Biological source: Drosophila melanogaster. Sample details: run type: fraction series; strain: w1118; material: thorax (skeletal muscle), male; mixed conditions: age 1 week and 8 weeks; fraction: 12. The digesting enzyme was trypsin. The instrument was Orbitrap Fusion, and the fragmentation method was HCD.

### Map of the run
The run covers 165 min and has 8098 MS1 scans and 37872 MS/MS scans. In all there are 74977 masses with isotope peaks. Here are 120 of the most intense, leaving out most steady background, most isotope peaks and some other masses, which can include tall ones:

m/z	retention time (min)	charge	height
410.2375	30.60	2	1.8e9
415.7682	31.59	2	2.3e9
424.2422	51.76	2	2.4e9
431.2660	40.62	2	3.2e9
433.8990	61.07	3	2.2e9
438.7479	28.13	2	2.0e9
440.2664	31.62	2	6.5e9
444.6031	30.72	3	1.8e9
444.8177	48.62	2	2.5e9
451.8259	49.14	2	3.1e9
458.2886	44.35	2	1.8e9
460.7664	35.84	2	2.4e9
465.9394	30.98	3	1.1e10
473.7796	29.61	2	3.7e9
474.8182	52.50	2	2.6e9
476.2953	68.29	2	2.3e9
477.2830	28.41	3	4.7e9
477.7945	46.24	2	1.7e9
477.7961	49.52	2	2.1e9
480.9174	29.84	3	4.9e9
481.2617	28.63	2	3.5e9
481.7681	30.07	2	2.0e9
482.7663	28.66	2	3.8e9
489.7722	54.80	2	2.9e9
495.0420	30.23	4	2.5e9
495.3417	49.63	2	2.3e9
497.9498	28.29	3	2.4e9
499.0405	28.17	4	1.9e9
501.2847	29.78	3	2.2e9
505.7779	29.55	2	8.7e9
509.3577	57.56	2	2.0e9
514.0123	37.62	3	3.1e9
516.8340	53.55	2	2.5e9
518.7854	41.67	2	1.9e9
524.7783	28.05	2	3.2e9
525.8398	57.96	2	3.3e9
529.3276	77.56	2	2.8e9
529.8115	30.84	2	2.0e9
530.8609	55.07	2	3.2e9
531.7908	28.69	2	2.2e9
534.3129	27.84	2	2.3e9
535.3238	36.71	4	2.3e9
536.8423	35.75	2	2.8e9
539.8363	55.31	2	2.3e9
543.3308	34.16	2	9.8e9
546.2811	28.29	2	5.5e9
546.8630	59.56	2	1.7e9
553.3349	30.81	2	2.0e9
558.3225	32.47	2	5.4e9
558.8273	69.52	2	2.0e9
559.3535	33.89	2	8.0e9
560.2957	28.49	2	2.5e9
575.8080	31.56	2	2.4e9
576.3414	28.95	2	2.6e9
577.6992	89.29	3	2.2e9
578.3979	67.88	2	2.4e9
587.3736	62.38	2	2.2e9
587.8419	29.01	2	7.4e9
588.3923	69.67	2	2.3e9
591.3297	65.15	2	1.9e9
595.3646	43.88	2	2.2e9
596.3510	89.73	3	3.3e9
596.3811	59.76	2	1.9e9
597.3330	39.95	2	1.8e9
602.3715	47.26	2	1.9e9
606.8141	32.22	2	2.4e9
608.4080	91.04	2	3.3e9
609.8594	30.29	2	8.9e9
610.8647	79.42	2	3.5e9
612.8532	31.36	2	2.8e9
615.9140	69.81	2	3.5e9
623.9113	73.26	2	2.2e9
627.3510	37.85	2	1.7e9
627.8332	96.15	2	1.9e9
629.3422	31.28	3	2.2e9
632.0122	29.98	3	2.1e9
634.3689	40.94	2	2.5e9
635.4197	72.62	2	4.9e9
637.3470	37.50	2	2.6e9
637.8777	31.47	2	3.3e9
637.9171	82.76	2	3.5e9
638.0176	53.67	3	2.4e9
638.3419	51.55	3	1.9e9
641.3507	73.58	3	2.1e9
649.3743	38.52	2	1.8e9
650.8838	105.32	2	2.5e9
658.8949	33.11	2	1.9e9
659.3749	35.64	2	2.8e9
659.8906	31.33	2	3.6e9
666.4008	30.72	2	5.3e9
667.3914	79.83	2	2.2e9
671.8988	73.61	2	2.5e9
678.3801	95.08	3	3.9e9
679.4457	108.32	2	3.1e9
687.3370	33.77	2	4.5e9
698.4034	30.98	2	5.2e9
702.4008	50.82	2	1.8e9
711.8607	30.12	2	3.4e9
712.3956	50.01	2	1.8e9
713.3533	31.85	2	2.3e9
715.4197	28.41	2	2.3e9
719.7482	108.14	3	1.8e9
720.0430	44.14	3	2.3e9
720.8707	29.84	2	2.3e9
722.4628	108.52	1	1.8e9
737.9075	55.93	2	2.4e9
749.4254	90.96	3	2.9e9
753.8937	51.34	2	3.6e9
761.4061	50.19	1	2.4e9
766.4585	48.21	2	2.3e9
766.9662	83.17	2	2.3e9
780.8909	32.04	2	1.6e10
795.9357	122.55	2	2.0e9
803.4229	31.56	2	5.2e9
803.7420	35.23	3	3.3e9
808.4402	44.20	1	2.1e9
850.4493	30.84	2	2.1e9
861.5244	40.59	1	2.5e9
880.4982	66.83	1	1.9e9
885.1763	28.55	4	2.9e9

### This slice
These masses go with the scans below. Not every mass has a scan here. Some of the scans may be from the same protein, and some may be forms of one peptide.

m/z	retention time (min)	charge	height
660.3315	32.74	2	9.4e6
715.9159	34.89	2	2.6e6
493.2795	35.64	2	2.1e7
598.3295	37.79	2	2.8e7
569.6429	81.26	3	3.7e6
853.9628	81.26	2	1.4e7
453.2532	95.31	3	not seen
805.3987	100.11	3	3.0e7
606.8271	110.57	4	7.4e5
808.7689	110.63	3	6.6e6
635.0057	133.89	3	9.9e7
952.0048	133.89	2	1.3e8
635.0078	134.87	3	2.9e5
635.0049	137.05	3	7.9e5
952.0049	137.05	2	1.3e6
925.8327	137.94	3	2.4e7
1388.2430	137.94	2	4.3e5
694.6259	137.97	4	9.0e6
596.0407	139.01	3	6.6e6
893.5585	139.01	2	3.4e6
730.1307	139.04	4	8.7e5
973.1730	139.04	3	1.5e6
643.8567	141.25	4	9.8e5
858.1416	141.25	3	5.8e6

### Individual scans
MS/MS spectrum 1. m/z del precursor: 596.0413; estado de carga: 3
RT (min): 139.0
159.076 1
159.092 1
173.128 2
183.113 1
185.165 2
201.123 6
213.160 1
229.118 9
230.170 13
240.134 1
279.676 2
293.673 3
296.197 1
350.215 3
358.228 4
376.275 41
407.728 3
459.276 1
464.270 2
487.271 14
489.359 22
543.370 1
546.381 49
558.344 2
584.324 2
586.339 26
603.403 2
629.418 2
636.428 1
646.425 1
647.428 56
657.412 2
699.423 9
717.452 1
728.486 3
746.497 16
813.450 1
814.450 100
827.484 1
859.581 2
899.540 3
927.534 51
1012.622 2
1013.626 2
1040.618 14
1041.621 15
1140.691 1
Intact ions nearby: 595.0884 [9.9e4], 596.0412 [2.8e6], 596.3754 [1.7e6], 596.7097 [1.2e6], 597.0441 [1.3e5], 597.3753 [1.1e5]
Possible identities: {"[+229.1629]-QEVLDLLVTGLK[+229.1629]": "99%"}
Ions assigned:
internal TG 159.076
internal VT-CO 173.128
internal VT-H2O 183.113
internal VL-CO 185.165
internal VT 201.123
internal VL 213.160
internal EV 229.118
intact tag 230.170
b1 358.228
y1 376.275
a2 459.276
b2 487.271
y2 489.359
y3 546.381
a3 558.344
b3 586.339
y4-H2O 629.418
y4 647.428
b4 699.423
y5-H2O 728.486
y5 746.497
b5 814.450
y6 859.581
a6 899.540
b6 927.534
a7 1012.622
a7 13C 1013.626
b7 1040.618
b7 13C 1041.621

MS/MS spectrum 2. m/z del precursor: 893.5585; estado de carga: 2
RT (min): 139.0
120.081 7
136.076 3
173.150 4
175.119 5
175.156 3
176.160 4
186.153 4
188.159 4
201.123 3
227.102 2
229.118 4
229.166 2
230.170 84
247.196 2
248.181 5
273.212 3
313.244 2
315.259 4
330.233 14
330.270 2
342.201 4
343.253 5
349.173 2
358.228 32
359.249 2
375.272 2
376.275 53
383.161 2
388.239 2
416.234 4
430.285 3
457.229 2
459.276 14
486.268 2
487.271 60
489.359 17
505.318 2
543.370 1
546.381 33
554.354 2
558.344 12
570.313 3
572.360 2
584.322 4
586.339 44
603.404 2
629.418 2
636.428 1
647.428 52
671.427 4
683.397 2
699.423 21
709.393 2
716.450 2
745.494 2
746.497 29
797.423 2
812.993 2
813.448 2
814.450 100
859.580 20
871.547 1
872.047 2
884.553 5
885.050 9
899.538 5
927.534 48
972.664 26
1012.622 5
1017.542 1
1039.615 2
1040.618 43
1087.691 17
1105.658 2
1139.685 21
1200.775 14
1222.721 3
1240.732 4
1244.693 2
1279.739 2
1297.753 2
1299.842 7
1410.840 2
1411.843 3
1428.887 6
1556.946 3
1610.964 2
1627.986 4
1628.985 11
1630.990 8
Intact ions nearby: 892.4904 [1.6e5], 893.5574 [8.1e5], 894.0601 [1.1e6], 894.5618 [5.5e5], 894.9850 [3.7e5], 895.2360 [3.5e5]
The same neutral mass as scan 1, at another charge and at about the same time. Recurring here: that scan's b6, b7, y1, y2, y3, y4, y5 and y6.
Possible identities: {"[+229.1629]-QEVLDLLVTGLK[+229.1629]": "99%"}
Ions assigned:
internal VT 201.123
internal EV 229.118
intact tag 230.170
a1 330.233
internal EVL 342.201
b1 358.228
y1-NH3 359.249
y1 376.275
internal EVLD 457.229
a2 459.276
b2 487.271
y2 489.359
y3 546.381
a3 558.344
b3 586.339
y4-H2O 629.418
y4 647.428
a4 671.427
b4 699.423
y5 746.497
b5-NH3 797.423
b5 814.450
y6 859.580
precursor-H2O 2+ 884.553
precursor-NH3 2+ 885.050
a6 899.538
b6 927.534
y7 972.664
a7 1012.622
b7 1040.618
y8 1087.691
b8 1139.685
y9 1200.775
b9-H2O 1222.721
b9 1240.732
b10-H2O 1279.739
b10 1297.753
y10 1299.842
b11 1410.840
b11 13C 1411.843
y11 1428.887

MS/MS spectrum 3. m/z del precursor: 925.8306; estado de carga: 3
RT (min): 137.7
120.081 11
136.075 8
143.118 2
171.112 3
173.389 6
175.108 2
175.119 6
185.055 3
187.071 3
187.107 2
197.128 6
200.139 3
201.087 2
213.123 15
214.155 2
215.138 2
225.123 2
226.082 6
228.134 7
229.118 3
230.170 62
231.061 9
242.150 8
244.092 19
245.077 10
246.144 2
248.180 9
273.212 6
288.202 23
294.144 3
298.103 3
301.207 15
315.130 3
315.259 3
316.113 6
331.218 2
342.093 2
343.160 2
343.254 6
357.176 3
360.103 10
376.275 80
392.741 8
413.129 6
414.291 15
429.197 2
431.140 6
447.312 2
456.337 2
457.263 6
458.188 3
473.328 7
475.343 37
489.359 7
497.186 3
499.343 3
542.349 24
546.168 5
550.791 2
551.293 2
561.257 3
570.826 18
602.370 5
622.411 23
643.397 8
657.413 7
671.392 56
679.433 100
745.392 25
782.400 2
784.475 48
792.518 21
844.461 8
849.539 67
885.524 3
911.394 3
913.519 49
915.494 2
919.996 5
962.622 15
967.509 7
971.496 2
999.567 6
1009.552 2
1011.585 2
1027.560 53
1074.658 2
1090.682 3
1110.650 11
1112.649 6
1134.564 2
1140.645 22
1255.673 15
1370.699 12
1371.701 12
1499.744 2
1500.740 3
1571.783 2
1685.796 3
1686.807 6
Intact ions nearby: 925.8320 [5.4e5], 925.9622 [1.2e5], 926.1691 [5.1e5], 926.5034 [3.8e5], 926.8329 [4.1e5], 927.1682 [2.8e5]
Possible identities: {"[+229.1629]-ALQELENIDDEADQLGIGFVK[+229.1629]": "99%"}
Ions assigned:
immonium F 120.081
internal LG-CO 143.118
internal LG 171.112
internal AD 187.071
internal NI-CO 200.139
internal EA 201.087
internal LQ-CO 214.155
internal EN-H2O 226.082
internal NI 228.134
internal ID 229.118
intact tag 230.170
internal DD 231.061
internal LQ 242.150
internal EN 244.092
internal DE 245.077
a1 273.212
internal DEA-H2O 298.103
b1 301.207
internal ADQ 315.130
internal DEA 316.113
internal DDE-H2O 342.093
internal NID 343.160
internal LEN 357.176
internal DDE 360.103
y1 376.275
b2 414.291
internal DDEA 431.140
internal NIDD 458.188
y2 475.343
b3 542.349
y3 622.411
a4 643.397
b4 671.392
y4 679.433
b5 784.475
y5 792.518
y6 849.539
a6 885.524
b6 913.519
y7 962.622
a7 999.567
b7-H2O 1009.552
b7 1027.560
y8 1090.682
a8 1112.649
b8 1140.645
b9 1255.673
b10 1370.699
b10 13C 1371.701
b11 1499.744
b11 13C 1500.740
b13 1685.796

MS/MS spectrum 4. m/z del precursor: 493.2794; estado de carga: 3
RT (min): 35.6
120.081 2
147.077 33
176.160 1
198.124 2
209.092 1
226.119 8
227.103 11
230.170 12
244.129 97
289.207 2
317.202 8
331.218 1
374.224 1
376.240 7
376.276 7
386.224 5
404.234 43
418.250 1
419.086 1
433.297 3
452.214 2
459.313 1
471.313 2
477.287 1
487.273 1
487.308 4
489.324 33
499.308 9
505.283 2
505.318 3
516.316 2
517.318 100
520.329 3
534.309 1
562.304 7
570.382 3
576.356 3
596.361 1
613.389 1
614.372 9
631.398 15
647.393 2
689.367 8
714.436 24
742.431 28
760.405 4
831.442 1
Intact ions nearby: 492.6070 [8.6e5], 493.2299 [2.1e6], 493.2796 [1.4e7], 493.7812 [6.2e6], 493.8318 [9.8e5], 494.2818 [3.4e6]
Possible identities: {"[+229.1629]-LSSGDAAAAEK[+229.1629]": "90%"}
Ions assigned:
intact tag 230.170
y1 376.276
precursor-H2O 3+ 487.273
y2-H2O 487.308
a3 489.324
b3-H2O 499.308
y2 505.318
b3 517.318
y3 576.356
y4 647.393
b5 689.367
b6 760.405
b7 831.442

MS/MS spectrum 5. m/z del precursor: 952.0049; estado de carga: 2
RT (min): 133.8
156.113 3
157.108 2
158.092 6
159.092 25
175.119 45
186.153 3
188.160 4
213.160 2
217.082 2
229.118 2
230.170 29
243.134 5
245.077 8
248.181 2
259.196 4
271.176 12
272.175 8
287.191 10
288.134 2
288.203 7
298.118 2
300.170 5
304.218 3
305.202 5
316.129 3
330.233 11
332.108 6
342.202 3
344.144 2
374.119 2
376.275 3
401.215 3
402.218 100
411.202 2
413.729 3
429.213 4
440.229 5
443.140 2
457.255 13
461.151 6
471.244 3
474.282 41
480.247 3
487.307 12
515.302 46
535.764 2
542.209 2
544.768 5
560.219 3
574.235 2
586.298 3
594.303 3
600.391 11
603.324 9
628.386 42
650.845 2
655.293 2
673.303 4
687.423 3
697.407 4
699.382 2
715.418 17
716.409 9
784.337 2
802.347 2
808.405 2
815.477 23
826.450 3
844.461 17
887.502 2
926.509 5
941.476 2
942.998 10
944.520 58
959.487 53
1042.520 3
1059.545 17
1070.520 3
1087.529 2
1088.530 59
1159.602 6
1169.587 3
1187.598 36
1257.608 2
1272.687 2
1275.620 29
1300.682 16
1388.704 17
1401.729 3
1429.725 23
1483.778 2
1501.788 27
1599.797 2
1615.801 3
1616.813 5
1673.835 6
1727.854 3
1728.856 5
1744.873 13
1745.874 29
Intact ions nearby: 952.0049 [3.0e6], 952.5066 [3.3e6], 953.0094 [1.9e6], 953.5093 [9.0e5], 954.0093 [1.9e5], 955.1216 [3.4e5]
Possible identities: {"[+229.1629]-GDLLSEDEVLEWLR": "99%"}
Ions assigned:
y1-H2O 157.108
y1-NH3 158.092
immonium W 159.092
y1 175.119
internal VL 213.160
internal SE 217.082
internal DL 229.118
intact tag 230.170
internal LE 243.134
internal ED 245.077
a1 259.196
y2-NH3 271.176
internal WL-CO 272.175
b1 287.191
internal EW-CO 288.134
y2 288.203
internal EW-H2O 298.118
internal WL 300.170
internal EW 316.129
internal SED 332.108
internal DLL 342.202
internal DEV 344.144
internal EDE 374.119
b2 402.218
internal LEW-H2O 411.202
internal LEW 429.213
y3-NH3 457.255
internal SEDE 461.151
internal EVLE 471.244
y3 474.282
a3 487.307
b3 515.302
y4-NH3 586.298
a4 600.391
y4 603.324
b4 628.386
a5 687.423
b5-H2O 697.407
y5-NH3 699.382
b5 715.418
y5 716.409
y6 815.477
b6-H2O 826.450
b6 844.461
y7-H2O 926.509
b7-H2O 941.476
precursor-H2O 2+ 942.998
y7 944.520
b7 959.487
y8-NH3 1042.520
y8 1059.545
b8-H2O 1070.520
b8 1088.530
a9 1159.602
b9-H2O 1169.587
b9 1187.598
y10-H2O 1257.608
a10 1272.687
y10 1275.620
b10 1300.682
y11 1388.704
a11 1401.729
b11 1429.725
y12-H2O 1483.778
y12 1501.788
y13-NH3 1599.797
b12 1615.801
y13 1616.813

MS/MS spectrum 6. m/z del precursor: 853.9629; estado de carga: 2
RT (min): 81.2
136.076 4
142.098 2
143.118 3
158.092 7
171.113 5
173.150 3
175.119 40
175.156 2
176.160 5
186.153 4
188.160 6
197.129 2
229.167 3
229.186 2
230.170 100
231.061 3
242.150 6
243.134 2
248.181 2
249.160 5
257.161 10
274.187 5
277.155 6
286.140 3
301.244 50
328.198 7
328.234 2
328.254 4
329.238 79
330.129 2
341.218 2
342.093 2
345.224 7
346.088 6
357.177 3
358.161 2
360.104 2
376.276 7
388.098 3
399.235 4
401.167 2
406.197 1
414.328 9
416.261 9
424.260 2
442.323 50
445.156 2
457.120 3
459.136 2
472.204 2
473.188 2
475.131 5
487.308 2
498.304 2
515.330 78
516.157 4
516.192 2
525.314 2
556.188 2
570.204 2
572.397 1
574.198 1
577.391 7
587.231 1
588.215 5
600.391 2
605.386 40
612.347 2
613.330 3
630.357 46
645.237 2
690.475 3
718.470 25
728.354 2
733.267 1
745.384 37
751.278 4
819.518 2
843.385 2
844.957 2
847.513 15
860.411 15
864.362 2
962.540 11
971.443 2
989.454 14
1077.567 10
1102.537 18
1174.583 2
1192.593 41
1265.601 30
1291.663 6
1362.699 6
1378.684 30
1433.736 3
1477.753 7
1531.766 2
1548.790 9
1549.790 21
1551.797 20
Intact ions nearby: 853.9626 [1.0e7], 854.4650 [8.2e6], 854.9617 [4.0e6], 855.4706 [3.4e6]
Possible identities: {"[+229.1629]-VIYLEDDDVAAVR": "99%"}
Ions assigned:
immonium Y 136.076
internal VA-CO 143.118
y1-NH3 158.092
internal VA 171.113
y1 175.119
intact tag 230.170
internal DD 231.061
internal VAA 242.150
internal LE 243.134
internal IY-CO 249.160
y2-NH3 257.161
y2 274.187
internal IY 277.155
internal DVA 286.140
a1 301.244
y3-NH3 328.198
b1 329.238
internal DDV 330.129
internal VAAV 341.218
internal EDD-H2O 342.093
y3 345.224
internal DDD 346.088
internal DVAA 357.177
internal LED 358.161
internal EDD 360.104
y4-NH3 399.235
internal DDVA 401.167
internal YLE 406.197
a2 414.328
y4 416.261
b2 442.323
internal DDDV 445.156
internal LEDD 473.188
internal EDDD 475.131
y5-NH3 498.304
y5 515.330
a3 577.391
b3 605.386
y6-H2O 612.347
y6-NH3 613.330
y6 630.357
a4 690.475
b4 718.470
y7-NH3 728.354
y7 745.384
a5 819.518
y8-NH3 843.385
precursor-H2O 2+ 844.957
b5 847.513
y8 860.411
b6 962.540
y9-H2O 971.443
y9 989.454
b7 1077.567
y10 1102.537
b8-H2O 1174.583
b8 1192.593
y11 1265.601
b9 1291.663
b10 1362.699
y12 1378.684
b11 1433.736

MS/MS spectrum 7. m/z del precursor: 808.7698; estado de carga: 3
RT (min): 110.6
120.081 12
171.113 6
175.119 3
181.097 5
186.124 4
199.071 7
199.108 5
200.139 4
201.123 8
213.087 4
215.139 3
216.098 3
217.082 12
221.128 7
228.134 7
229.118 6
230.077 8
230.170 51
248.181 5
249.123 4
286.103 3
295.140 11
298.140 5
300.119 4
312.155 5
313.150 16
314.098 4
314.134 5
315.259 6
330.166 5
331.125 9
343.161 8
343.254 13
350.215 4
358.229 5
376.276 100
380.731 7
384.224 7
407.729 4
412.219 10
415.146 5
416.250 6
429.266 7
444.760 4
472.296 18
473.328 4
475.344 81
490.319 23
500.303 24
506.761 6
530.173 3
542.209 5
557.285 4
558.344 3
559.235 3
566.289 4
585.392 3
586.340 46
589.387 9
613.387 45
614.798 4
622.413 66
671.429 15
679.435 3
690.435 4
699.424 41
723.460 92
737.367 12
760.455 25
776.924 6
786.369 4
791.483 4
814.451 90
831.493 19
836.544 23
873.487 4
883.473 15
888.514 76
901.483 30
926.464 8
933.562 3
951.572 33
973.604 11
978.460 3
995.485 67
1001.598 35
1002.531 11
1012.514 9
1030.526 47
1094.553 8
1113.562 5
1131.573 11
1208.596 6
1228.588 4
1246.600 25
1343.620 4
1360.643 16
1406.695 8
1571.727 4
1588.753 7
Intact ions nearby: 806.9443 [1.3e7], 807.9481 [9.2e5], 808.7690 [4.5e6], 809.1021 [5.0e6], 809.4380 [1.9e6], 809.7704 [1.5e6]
Possible identities: {"[+229.1629]-LENIDSETDNLDITFVK[+229.1629]": "99%"}
Ions assigned:
immonium F 120.081
internal SE-H2O 199.071
internal NI-CO 200.139
internal ID-CO 201.123
internal IT 215.139
internal SE 217.082
internal TF-CO 221.128
internal NI 228.134
internal ID 229.118
internal DN 230.077
intact tag 230.170
internal TF 249.123
internal DIT-H2O 312.155
a1 315.259
internal DIT 330.166
internal TDN 331.125
internal NID 343.161
b1 343.254
y1 376.276
b2 472.296
y2 475.344
a3 558.344
b3 586.340
y3 622.413
a4 671.429
b4 699.424
y4 723.460
b5 814.451
y5 836.544
a6 873.487
b6-H2O 883.473
b6 901.483
y6-H2O 933.562
y6 951.572
a7 1002.531
b7-H2O 1012.514
b7 1030.526
b8-H2O 1113.562
b8 1131.573
b9-H2O 1228.588
b9 1246.600
b10-NH3 1343.620
b10 1360.643
b12-NH3 1571.727
b12 1588.753

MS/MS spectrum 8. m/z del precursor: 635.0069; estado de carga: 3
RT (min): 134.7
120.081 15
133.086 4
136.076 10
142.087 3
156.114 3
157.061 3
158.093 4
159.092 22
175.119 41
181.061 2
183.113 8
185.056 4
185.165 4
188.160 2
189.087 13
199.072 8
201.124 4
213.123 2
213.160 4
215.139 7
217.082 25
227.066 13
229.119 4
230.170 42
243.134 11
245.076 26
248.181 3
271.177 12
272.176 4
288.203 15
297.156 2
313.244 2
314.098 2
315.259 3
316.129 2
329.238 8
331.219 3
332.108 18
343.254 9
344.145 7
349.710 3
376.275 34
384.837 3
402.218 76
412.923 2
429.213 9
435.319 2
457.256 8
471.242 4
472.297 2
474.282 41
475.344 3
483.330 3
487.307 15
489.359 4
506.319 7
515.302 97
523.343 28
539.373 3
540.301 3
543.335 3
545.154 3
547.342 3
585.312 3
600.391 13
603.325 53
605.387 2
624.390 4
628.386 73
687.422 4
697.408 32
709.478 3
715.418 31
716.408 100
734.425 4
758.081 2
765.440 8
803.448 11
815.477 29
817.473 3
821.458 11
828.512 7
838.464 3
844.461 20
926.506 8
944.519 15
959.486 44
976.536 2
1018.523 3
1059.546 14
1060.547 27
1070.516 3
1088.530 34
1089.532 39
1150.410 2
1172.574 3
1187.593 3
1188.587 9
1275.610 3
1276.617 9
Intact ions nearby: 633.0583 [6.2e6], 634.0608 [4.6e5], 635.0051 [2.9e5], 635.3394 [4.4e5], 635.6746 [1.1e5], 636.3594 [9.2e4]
Same neutral mass as scan 5, at another charge. The peaks in common include that scan's y2, y3, y4, y5, y6, y7, y8 and y10.
Possible identities: {"[+229.1629]-GDLLSEDEVLEWLR": "99%"}
Ions assigned:
y1-NH3 158.093
immonium W 159.092
y1 175.119
internal LS-H2O 183.113
internal VL-CO 185.165
internal SE-CO 189.087
internal SE-H2O 199.072
internal LS 201.124
internal VL 213.160
internal LE-CO 215.139
internal SE 217.082
internal ED-H2O 227.066
internal DL 229.119
intact tag 230.170
internal LE 243.134
internal ED 245.076
y2-NH3 271.177
y2 288.203
internal SED-H2O 314.098
internal EW 316.129
internal SED 332.108
internal DEV 344.145
b2 402.218
internal LEW 429.213
y3-NH3 457.256
internal EVLE 471.242
y3 474.282
a3 487.307
b3 515.302
y4-H2O 585.312
a4 600.391
y4 603.325
b4 628.386
a5 687.422
b5-H2O 697.408
b5 715.418
y5 716.408
y6 815.477
b6 844.461
y7-H2O 926.506
y7 944.519
b7 959.486
y8 1059.546
b8-H2O 1070.516
b8 1088.530
b8 13C 1089.532
b9 1187.593
y9 1188.587
y10 1275.610

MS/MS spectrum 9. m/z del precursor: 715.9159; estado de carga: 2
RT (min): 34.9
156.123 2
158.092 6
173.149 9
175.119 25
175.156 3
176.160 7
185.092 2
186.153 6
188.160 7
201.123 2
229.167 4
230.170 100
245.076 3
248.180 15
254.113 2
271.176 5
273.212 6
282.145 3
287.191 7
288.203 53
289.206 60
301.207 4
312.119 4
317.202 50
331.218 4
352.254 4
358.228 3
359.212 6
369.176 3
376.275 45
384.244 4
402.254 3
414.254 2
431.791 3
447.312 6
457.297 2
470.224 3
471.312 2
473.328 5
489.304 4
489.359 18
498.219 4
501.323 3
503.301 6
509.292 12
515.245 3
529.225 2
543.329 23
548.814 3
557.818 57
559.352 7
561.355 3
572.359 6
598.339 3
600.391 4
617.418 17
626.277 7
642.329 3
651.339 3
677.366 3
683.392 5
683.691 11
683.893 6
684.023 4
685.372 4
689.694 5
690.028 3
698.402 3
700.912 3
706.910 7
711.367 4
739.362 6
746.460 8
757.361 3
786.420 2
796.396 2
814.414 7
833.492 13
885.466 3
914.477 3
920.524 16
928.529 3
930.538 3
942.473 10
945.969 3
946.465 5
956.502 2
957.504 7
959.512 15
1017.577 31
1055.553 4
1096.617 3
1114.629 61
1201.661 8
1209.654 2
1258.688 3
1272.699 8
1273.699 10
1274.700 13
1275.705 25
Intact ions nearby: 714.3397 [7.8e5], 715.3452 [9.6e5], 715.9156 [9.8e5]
Possible identities: {"[+229.1629]-SPPSSEQLK[+229.1629]": "99%"}
Ions assigned:
internal PS 185.092
intact tag 230.170
internal PPS 282.145
a1 289.206
b1 317.202
internal PPSS 369.176
y1 376.275
b2 414.254
y2 489.359
internal PPSSE 498.219
y7 2+ 509.292
internal PSSEQ 529.225
y8-H2O 2+ 548.814
y8 2+ 557.818
b4 598.339
y3-NH3 600.391
y3 617.418
internal PPSSEQ 626.277
b5 685.372
precursor-H2O 2+ 706.910
y4 746.460
a6 786.420
b6-H2O 796.396
b6 814.414
y5 833.492
a7 914.477
y6 920.524
b7 942.473
y7 1017.577
b8 1055.553
y8-H2O 1096.617
y8 1114.629

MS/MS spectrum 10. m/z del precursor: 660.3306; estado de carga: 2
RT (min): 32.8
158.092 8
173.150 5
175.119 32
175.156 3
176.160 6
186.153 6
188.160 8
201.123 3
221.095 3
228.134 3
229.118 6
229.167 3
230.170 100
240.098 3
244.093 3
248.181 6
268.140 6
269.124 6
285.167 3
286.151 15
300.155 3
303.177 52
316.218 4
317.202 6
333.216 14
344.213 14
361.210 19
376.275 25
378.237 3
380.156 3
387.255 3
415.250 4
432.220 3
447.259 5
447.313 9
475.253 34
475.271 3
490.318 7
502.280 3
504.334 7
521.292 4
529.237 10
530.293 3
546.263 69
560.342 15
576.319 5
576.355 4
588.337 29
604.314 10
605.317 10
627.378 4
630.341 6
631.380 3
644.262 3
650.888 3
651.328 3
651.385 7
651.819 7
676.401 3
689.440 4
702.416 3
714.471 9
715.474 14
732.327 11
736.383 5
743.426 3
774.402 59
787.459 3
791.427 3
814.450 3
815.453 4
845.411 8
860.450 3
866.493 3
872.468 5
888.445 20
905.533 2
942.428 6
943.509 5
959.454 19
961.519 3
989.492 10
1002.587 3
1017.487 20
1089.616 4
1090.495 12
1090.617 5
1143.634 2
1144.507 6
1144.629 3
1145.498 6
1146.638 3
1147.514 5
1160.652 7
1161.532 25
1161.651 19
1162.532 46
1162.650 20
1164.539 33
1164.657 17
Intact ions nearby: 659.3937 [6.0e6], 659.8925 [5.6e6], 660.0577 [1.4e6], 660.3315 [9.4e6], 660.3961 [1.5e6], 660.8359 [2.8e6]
Possible identities: {"[+229.1629]-MNLADNEQR": "99%"}
Ions assigned:
y1-NH3 158.092
y1 175.119
internal NL 228.134
intact tag 230.170
internal NE 244.093
y2-H2O 285.167
y2-NH3 286.151
internal LAD 300.155
y2 303.177
a1 333.216
b1 361.210
y3 432.220
a2 447.259
b2 475.253
y4-NH3 529.237
y4 546.263
a3 560.342
b3 588.337
y5-NH3 644.262
precursor-H2O 2+ 651.328
precursor-NH3 2+ 651.819
y6 732.327
b5 774.402
y7 845.411
a6 860.450
b6 888.445
y8-NH3 942.428
y8 959.454
a7 989.492
b7 1017.487
Probable co-eluting peptide: [+229.1629]-STGEPIQK[+229.1629], charge 2, m/z 659.39; its peaks: y1 376.275, b3 475.271, y2 504.334, b4 604.314, y4 714.471, b6 814.450

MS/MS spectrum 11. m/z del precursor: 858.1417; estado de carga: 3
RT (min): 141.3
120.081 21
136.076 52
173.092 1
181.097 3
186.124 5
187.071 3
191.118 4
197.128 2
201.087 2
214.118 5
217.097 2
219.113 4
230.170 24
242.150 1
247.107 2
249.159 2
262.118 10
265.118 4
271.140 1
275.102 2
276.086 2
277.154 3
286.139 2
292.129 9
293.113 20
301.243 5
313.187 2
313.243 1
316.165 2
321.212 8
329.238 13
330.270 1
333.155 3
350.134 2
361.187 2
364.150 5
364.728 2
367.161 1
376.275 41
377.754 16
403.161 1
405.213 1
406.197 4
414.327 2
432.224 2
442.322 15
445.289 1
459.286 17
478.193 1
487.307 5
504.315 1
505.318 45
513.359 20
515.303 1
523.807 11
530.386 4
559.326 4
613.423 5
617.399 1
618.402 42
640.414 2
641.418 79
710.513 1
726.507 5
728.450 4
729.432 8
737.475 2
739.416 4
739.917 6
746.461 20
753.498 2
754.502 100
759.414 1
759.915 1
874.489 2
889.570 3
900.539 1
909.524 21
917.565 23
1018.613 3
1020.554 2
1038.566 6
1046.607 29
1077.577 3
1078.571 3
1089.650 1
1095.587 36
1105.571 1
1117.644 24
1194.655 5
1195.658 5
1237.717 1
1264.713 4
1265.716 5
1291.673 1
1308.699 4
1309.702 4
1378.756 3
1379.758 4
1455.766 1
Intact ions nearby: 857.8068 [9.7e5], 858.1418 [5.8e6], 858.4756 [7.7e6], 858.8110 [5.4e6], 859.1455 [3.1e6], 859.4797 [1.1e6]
Possible identities: {"[+229.1629]-VIAQLYEAFNVGEYQLEK[+229.1629]": "99%"}
Ions assigned:
immonium F 120.081
immonium Y 136.076
internal EA-CO 173.092
internal NV-CO 186.124
internal GE 187.071
internal AF-CO 191.118
internal EA 201.087
internal NV 214.118
internal AF 219.113
intact tag 230.170
internal QL 242.150
internal LY-CO 249.159
internal FN 262.118
internal YE-CO 265.118
internal NVG 271.140
internal YE-H2O 275.102
internal LY 277.154
internal VGE 286.139
internal YQ 292.129
internal YE 293.113
a1 301.243
internal IAQ 313.187
b1 329.238
internal AFN 333.155
internal GEY 350.134
internal FNV 361.187
internal YEA 364.150
y4-H2O 2+ 364.728
y1 376.275
internal QLY 405.213
internal LYE 406.197
a2 414.327
internal AFNV 432.224
b2 442.322
internal GEYQ 478.193
y2-H2O 487.307
y2 505.318
b3 513.359
a4 613.423
y3 618.402
b4 641.418
a5 726.507
y4-H2O 728.450
y4-NH3 729.432
b5-NH3 737.475
y4 746.461
b5 754.502
a6 889.570
b6-NH3 900.539
y5 909.524
b6 917.565
a7 1018.613
y6-H2O 1020.554
y6 1038.566
b7 1046.607
y7-H2O 1077.577
y7-H2O 13C 1078.571
a8 1089.650
y7 1095.587
b8 1117.644
y8 1194.655
y8 13C 1195.658
b9 1264.713
b9 13C 1265.716
y9-NH3 1291.673
y9 1308.699
y9 13C 1309.702
b10 1378.756
b10 13C 1379.758
y10 1455.766

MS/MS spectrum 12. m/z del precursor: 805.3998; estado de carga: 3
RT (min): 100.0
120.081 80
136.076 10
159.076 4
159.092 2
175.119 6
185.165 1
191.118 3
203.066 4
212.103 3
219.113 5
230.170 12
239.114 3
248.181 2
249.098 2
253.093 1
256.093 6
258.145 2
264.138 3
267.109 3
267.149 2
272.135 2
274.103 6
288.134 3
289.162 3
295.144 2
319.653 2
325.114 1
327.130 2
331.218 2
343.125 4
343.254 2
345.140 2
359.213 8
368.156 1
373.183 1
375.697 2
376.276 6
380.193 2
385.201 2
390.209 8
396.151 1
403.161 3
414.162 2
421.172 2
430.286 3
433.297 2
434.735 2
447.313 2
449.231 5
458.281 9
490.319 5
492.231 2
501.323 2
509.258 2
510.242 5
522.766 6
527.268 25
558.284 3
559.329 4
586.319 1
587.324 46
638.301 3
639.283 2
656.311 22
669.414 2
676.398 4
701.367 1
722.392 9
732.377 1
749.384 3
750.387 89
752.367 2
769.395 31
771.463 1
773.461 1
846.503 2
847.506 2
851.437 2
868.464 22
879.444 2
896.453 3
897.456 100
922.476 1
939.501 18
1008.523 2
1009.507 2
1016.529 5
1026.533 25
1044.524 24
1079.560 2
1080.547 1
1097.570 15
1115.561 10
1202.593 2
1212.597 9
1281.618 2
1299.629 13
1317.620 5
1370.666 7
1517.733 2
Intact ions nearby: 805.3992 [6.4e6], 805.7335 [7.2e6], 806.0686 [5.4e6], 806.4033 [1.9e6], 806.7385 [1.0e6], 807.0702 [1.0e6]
Possible identities: {"[+229.1629]-EVEYFFASDASAVIEHTNR": "99%"}
Ions assigned:
immonium F 120.081
immonium Y 136.076
internal AS 159.076
y1 175.119
internal FA-CO 191.118
internal SD 203.066
internal FA 219.113
intact tag 230.170
internal HT 239.114
internal EH-H2O 249.098
internal ASD-H2O 256.093
internal SAV 258.145
y4 2+ 264.138
internal EH 267.109
internal FF-CO 267.149
y2-NH3 272.135
internal ASD 274.103
y2 289.162
internal FF 295.144
y5-H2O 2+ 319.653
a1 331.218
internal ASDA 345.140
b1 359.213
internal EHT 368.156
y3-NH3 373.183
internal IEH 380.193
y6 2+ 385.201
y3 390.209
internal FASD 421.172
a2 430.286
y7 2+ 434.735
b2 458.281
y4-H2O 509.258
y4-NH3 510.242
y4 527.268
a3 559.329
b3 587.324
y5-H2O 638.301
y5-NH3 639.283
y5 656.311
a4 722.392
b4-H2O 732.377
b4 750.387
y6-NH3 752.367
y6 769.395
y7-NH3 851.437
y7 868.464
b5-H2O 879.444
b5 897.456
y8-NH3 922.476
y8 939.501
y9-H2O 1008.523
y9-NH3 1009.507
a6 1016.529
y9 1026.533
b6 1044.524
y10-H2O 1079.560
y10-NH3 1080.547
y10 1097.570
b7 1115.561
b8 1202.593
y11 1212.597
y12-H2O 1281.618
y12 1299.629
b9 1317.620
y13 1370.666
y14 1517.733

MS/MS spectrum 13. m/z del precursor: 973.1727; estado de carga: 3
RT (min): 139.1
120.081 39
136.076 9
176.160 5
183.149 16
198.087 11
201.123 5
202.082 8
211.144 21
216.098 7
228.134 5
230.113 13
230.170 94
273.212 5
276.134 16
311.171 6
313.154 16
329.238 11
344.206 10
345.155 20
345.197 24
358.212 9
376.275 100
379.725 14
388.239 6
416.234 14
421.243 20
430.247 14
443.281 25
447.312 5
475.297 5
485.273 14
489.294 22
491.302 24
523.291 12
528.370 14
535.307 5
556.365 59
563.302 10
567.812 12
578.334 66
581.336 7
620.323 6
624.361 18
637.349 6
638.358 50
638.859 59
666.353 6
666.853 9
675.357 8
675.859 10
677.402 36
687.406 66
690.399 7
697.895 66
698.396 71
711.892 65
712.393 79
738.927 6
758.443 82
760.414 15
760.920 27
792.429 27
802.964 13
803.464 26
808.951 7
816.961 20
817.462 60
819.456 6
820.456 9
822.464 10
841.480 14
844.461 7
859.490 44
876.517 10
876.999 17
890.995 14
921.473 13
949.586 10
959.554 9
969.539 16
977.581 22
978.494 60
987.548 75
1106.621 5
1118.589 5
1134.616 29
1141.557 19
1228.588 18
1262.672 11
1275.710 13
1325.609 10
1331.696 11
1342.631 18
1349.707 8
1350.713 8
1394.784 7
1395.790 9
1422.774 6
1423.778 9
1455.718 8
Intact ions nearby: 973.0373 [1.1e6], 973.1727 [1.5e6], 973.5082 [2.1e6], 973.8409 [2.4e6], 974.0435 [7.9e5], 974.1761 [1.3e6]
Possible identities: {"[+229.1629]-VNIMATQFQSLLNSYGEDVSDK[+229.1629]": "99%"}
Ions assigned:
immonium F 120.081
immonium Y 136.076
internal QS-H2O 198.087
internal SL 201.123
internal NS 202.082
internal QS 216.098
internal NI 228.134
internal TQ 230.113
intact tag 230.170
internal QF 276.134
b1 329.238
y1 376.275
b2 443.281
y2 491.302
a3 528.370
b3 556.365
y3 578.334
y4 677.402
b4 687.406
b5 758.443
y5 792.429
b6-H2O 841.480
b6 859.490
y6 921.473
a7 959.554
b7-H2O 969.539
y7 978.494
b7 987.548
a8 1106.621
b8 1134.616
y8 1141.557
y9 1228.588
b9 1262.672
y10-NH3 1325.609
b10-H2O 1331.696
y10 1342.631
b10 1349.707
b10 13C 1350.713
y11 1455.718

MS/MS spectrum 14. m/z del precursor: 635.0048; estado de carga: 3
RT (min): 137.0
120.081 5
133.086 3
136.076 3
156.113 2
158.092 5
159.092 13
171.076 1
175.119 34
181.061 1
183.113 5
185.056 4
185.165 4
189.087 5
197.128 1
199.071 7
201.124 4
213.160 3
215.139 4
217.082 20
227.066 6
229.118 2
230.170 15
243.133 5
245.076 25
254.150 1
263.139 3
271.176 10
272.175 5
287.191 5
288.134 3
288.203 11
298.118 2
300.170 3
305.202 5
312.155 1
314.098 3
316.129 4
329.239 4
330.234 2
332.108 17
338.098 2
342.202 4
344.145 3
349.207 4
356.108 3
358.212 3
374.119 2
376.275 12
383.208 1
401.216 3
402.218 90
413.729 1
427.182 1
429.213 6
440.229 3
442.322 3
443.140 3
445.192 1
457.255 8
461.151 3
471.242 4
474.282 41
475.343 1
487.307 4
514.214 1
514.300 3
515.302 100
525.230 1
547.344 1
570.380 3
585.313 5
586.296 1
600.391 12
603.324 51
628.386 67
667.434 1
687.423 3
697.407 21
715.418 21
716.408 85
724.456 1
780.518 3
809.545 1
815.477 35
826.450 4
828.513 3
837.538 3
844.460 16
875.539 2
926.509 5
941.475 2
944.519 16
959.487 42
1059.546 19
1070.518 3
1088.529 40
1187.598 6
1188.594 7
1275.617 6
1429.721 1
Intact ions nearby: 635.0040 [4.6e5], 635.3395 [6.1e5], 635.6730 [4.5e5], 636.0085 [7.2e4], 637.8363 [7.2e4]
Same neutral mass as scan 5, at another charge, but 3 min later. Shared peaks include that scan's y2, y3, y4, y5, y6, y7, y8 and y10.
Possible identities: {"[+229.1629]-GDLLSEDEVLEWLR": "99%"}
Ions assigned:
y1-NH3 158.092
immonium W 159.092
y1 175.119
internal LS-H2O 183.113
internal VL-CO 185.165
internal SE-CO 189.087
internal SE-H2O 199.071
internal LS 201.124
internal VL 213.160
internal LE-CO 215.139
internal SE 217.082
internal ED-H2O 227.066
internal DL 229.118
intact tag 230.170
internal LE 243.133
internal ED 245.076
y2-NH3 271.176
internal WL-CO 272.175
b1 287.191
internal EW-CO 288.134
y2 288.203
internal EW-H2O 298.118
internal WL 300.170
internal SED-H2O 314.098
internal EW 316.129
internal SED 332.108
internal DLL 342.202
internal DEV 344.145
internal EDE-H2O 356.108
internal EDE 374.119
b2 402.218
internal LEW 429.213
internal LSED 445.192
y3-NH3 457.255
internal SEDE 461.151
internal EVLE 471.242
y3 474.282
a3 487.307
b3 515.302
y4-H2O 585.313
y4-NH3 586.296
a4 600.391
y4 603.324
b4 628.386
a5 687.423
b5-H2O 697.407
b5 715.418
y5 716.408
y6 815.477
b6-H2O 826.450
b6 844.460
y7-H2O 926.509
b7-H2O 941.475
y7 944.519
b7 959.487
y8 1059.546
b8-H2O 1070.518
b8 1088.529
b9 1187.598
y9 1188.594
y10 1275.617
b11 1429.721

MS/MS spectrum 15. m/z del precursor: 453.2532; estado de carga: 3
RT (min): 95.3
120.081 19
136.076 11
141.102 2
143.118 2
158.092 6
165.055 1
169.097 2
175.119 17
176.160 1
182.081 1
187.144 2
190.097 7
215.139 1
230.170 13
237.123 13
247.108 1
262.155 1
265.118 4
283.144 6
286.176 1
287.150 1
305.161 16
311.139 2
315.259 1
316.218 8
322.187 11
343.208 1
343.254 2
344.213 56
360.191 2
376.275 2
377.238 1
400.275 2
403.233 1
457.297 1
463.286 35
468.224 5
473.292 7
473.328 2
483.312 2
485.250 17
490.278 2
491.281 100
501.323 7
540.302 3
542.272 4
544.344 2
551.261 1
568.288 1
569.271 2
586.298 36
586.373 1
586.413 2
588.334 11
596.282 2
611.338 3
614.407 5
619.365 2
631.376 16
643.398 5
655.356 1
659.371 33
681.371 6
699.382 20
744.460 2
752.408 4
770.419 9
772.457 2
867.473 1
Possible identities: {"[+229.1629]-NFPALTYFR": "99%"}
Ions assigned:
immonium F 120.081
immonium Y 136.076
internal PA-CO 141.102
y1-NH3 158.092
internal PA 169.097
y1 175.119
internal LT-CO 187.144
internal LT 215.139
intact tag 230.170
internal TY-CO 237.123
internal TY-H2O 247.108
internal TY 265.118
internal YF-CO 283.144
internal ALT 286.176
y2-NH3 305.161
internal YF 311.139
a1 316.218
y2 322.187
b1 344.213
a2 463.286
y3-NH3 468.224
y3 485.250
b2 491.281
y4-H2O 568.288
y4-NH3 569.271
y4 586.298
b3 588.334
a4 631.376
b4 659.371
y5-H2O 681.371
y5 699.382
a5 744.460
y6-H2O 752.408
y6 770.419
b5 772.457
y7 867.473

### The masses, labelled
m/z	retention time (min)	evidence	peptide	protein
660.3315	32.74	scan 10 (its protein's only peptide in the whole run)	[+229.1629]-MNLADNEQR	Hmt-1 (rests on one peptide)
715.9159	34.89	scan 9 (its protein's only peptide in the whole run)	[+229.1629]-SPPSSEQLK[+229.1629]	mRpL1 (rests on one peptide)
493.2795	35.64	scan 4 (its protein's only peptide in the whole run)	[+229.1629]-LSSGDAAAAEK[+229.1629]	Bre1 (rests on one peptide)
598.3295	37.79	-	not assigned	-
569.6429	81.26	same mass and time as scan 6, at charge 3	[+229.1629]-VIYLEDDDVAAVR	Gfat1
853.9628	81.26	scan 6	[+229.1629]-VIYLEDDDVAAVR	Gfat1
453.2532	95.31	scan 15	[+229.1629]-NFPALTYFR	hlk
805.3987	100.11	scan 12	[+229.1629]-EVEYFFASDASAVIEHTNR	Gfat1
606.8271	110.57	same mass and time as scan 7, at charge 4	[+229.1629]-LENIDSETDNLDITFVK[+229.1629]	hlk
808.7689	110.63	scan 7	[+229.1629]-LENIDSETDNLDITFVK[+229.1629]	hlk
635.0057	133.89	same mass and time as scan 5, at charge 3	[+229.1629]-GDLLSEDEVLEWLR	hlk
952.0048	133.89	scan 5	[+229.1629]-GDLLSEDEVLEWLR	hlk
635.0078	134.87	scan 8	[+229.1629]-GDLLSEDEVLEWLR	hlk
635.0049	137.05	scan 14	[+229.1629]-GDLLSEDEVLEWLR	hlk
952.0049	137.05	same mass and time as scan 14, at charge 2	[+229.1629]-GDLLSEDEVLEWLR	hlk
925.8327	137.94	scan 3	[+229.1629]-ALQELENIDDEADQLGIGFVK[+229.1629]	hlk
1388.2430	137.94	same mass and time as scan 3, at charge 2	[+229.1629]-ALQELENIDDEADQLGIGFVK[+229.1629]	hlk
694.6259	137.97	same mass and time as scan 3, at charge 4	[+229.1629]-ALQELENIDDEADQLGIGFVK[+229.1629]	hlk
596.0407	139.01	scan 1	[+229.1629]-QEVLDLLVTGLK[+229.1629]	Gfat1
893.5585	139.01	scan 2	[+229.1629]-QEVLDLLVTGLK[+229.1629]	Gfat1
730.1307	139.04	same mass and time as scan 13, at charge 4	[+229.1629]-VNIMATQFQSLLNSYGEDVSDK[+229.1629]	Drp1
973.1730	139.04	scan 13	[+229.1629]-VNIMATQFQSLLNSYGEDVSDK[+229.1629]	Drp1
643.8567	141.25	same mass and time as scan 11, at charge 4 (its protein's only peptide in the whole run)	[+229.1629]-VIAQLYEAFNVGEYQLEK[+229.1629]	MCU (rests on one peptide)
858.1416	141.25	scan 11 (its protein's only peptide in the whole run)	[+229.1629]-VIAQLYEAFNVGEYQLEK[+229.1629]	MCU (rests on one peptide)

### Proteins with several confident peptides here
- Scans 1, 2, 6 and 12: 3 peptides of glutamine--fructose-6-phosphate transaminase (isomerizing) (Gfat1, Q9Y093). These scans cover residues 17-28 and 267-298 of its 694 residues.
- Scans 3, 5, 7, 8, 14 and 15: 4 peptides of Hulk, isoform F (hlk, E1JGY6). These scans cover residues 116-124, 202-222, 1678-1694 and 1725-1738 of its 1786 residues.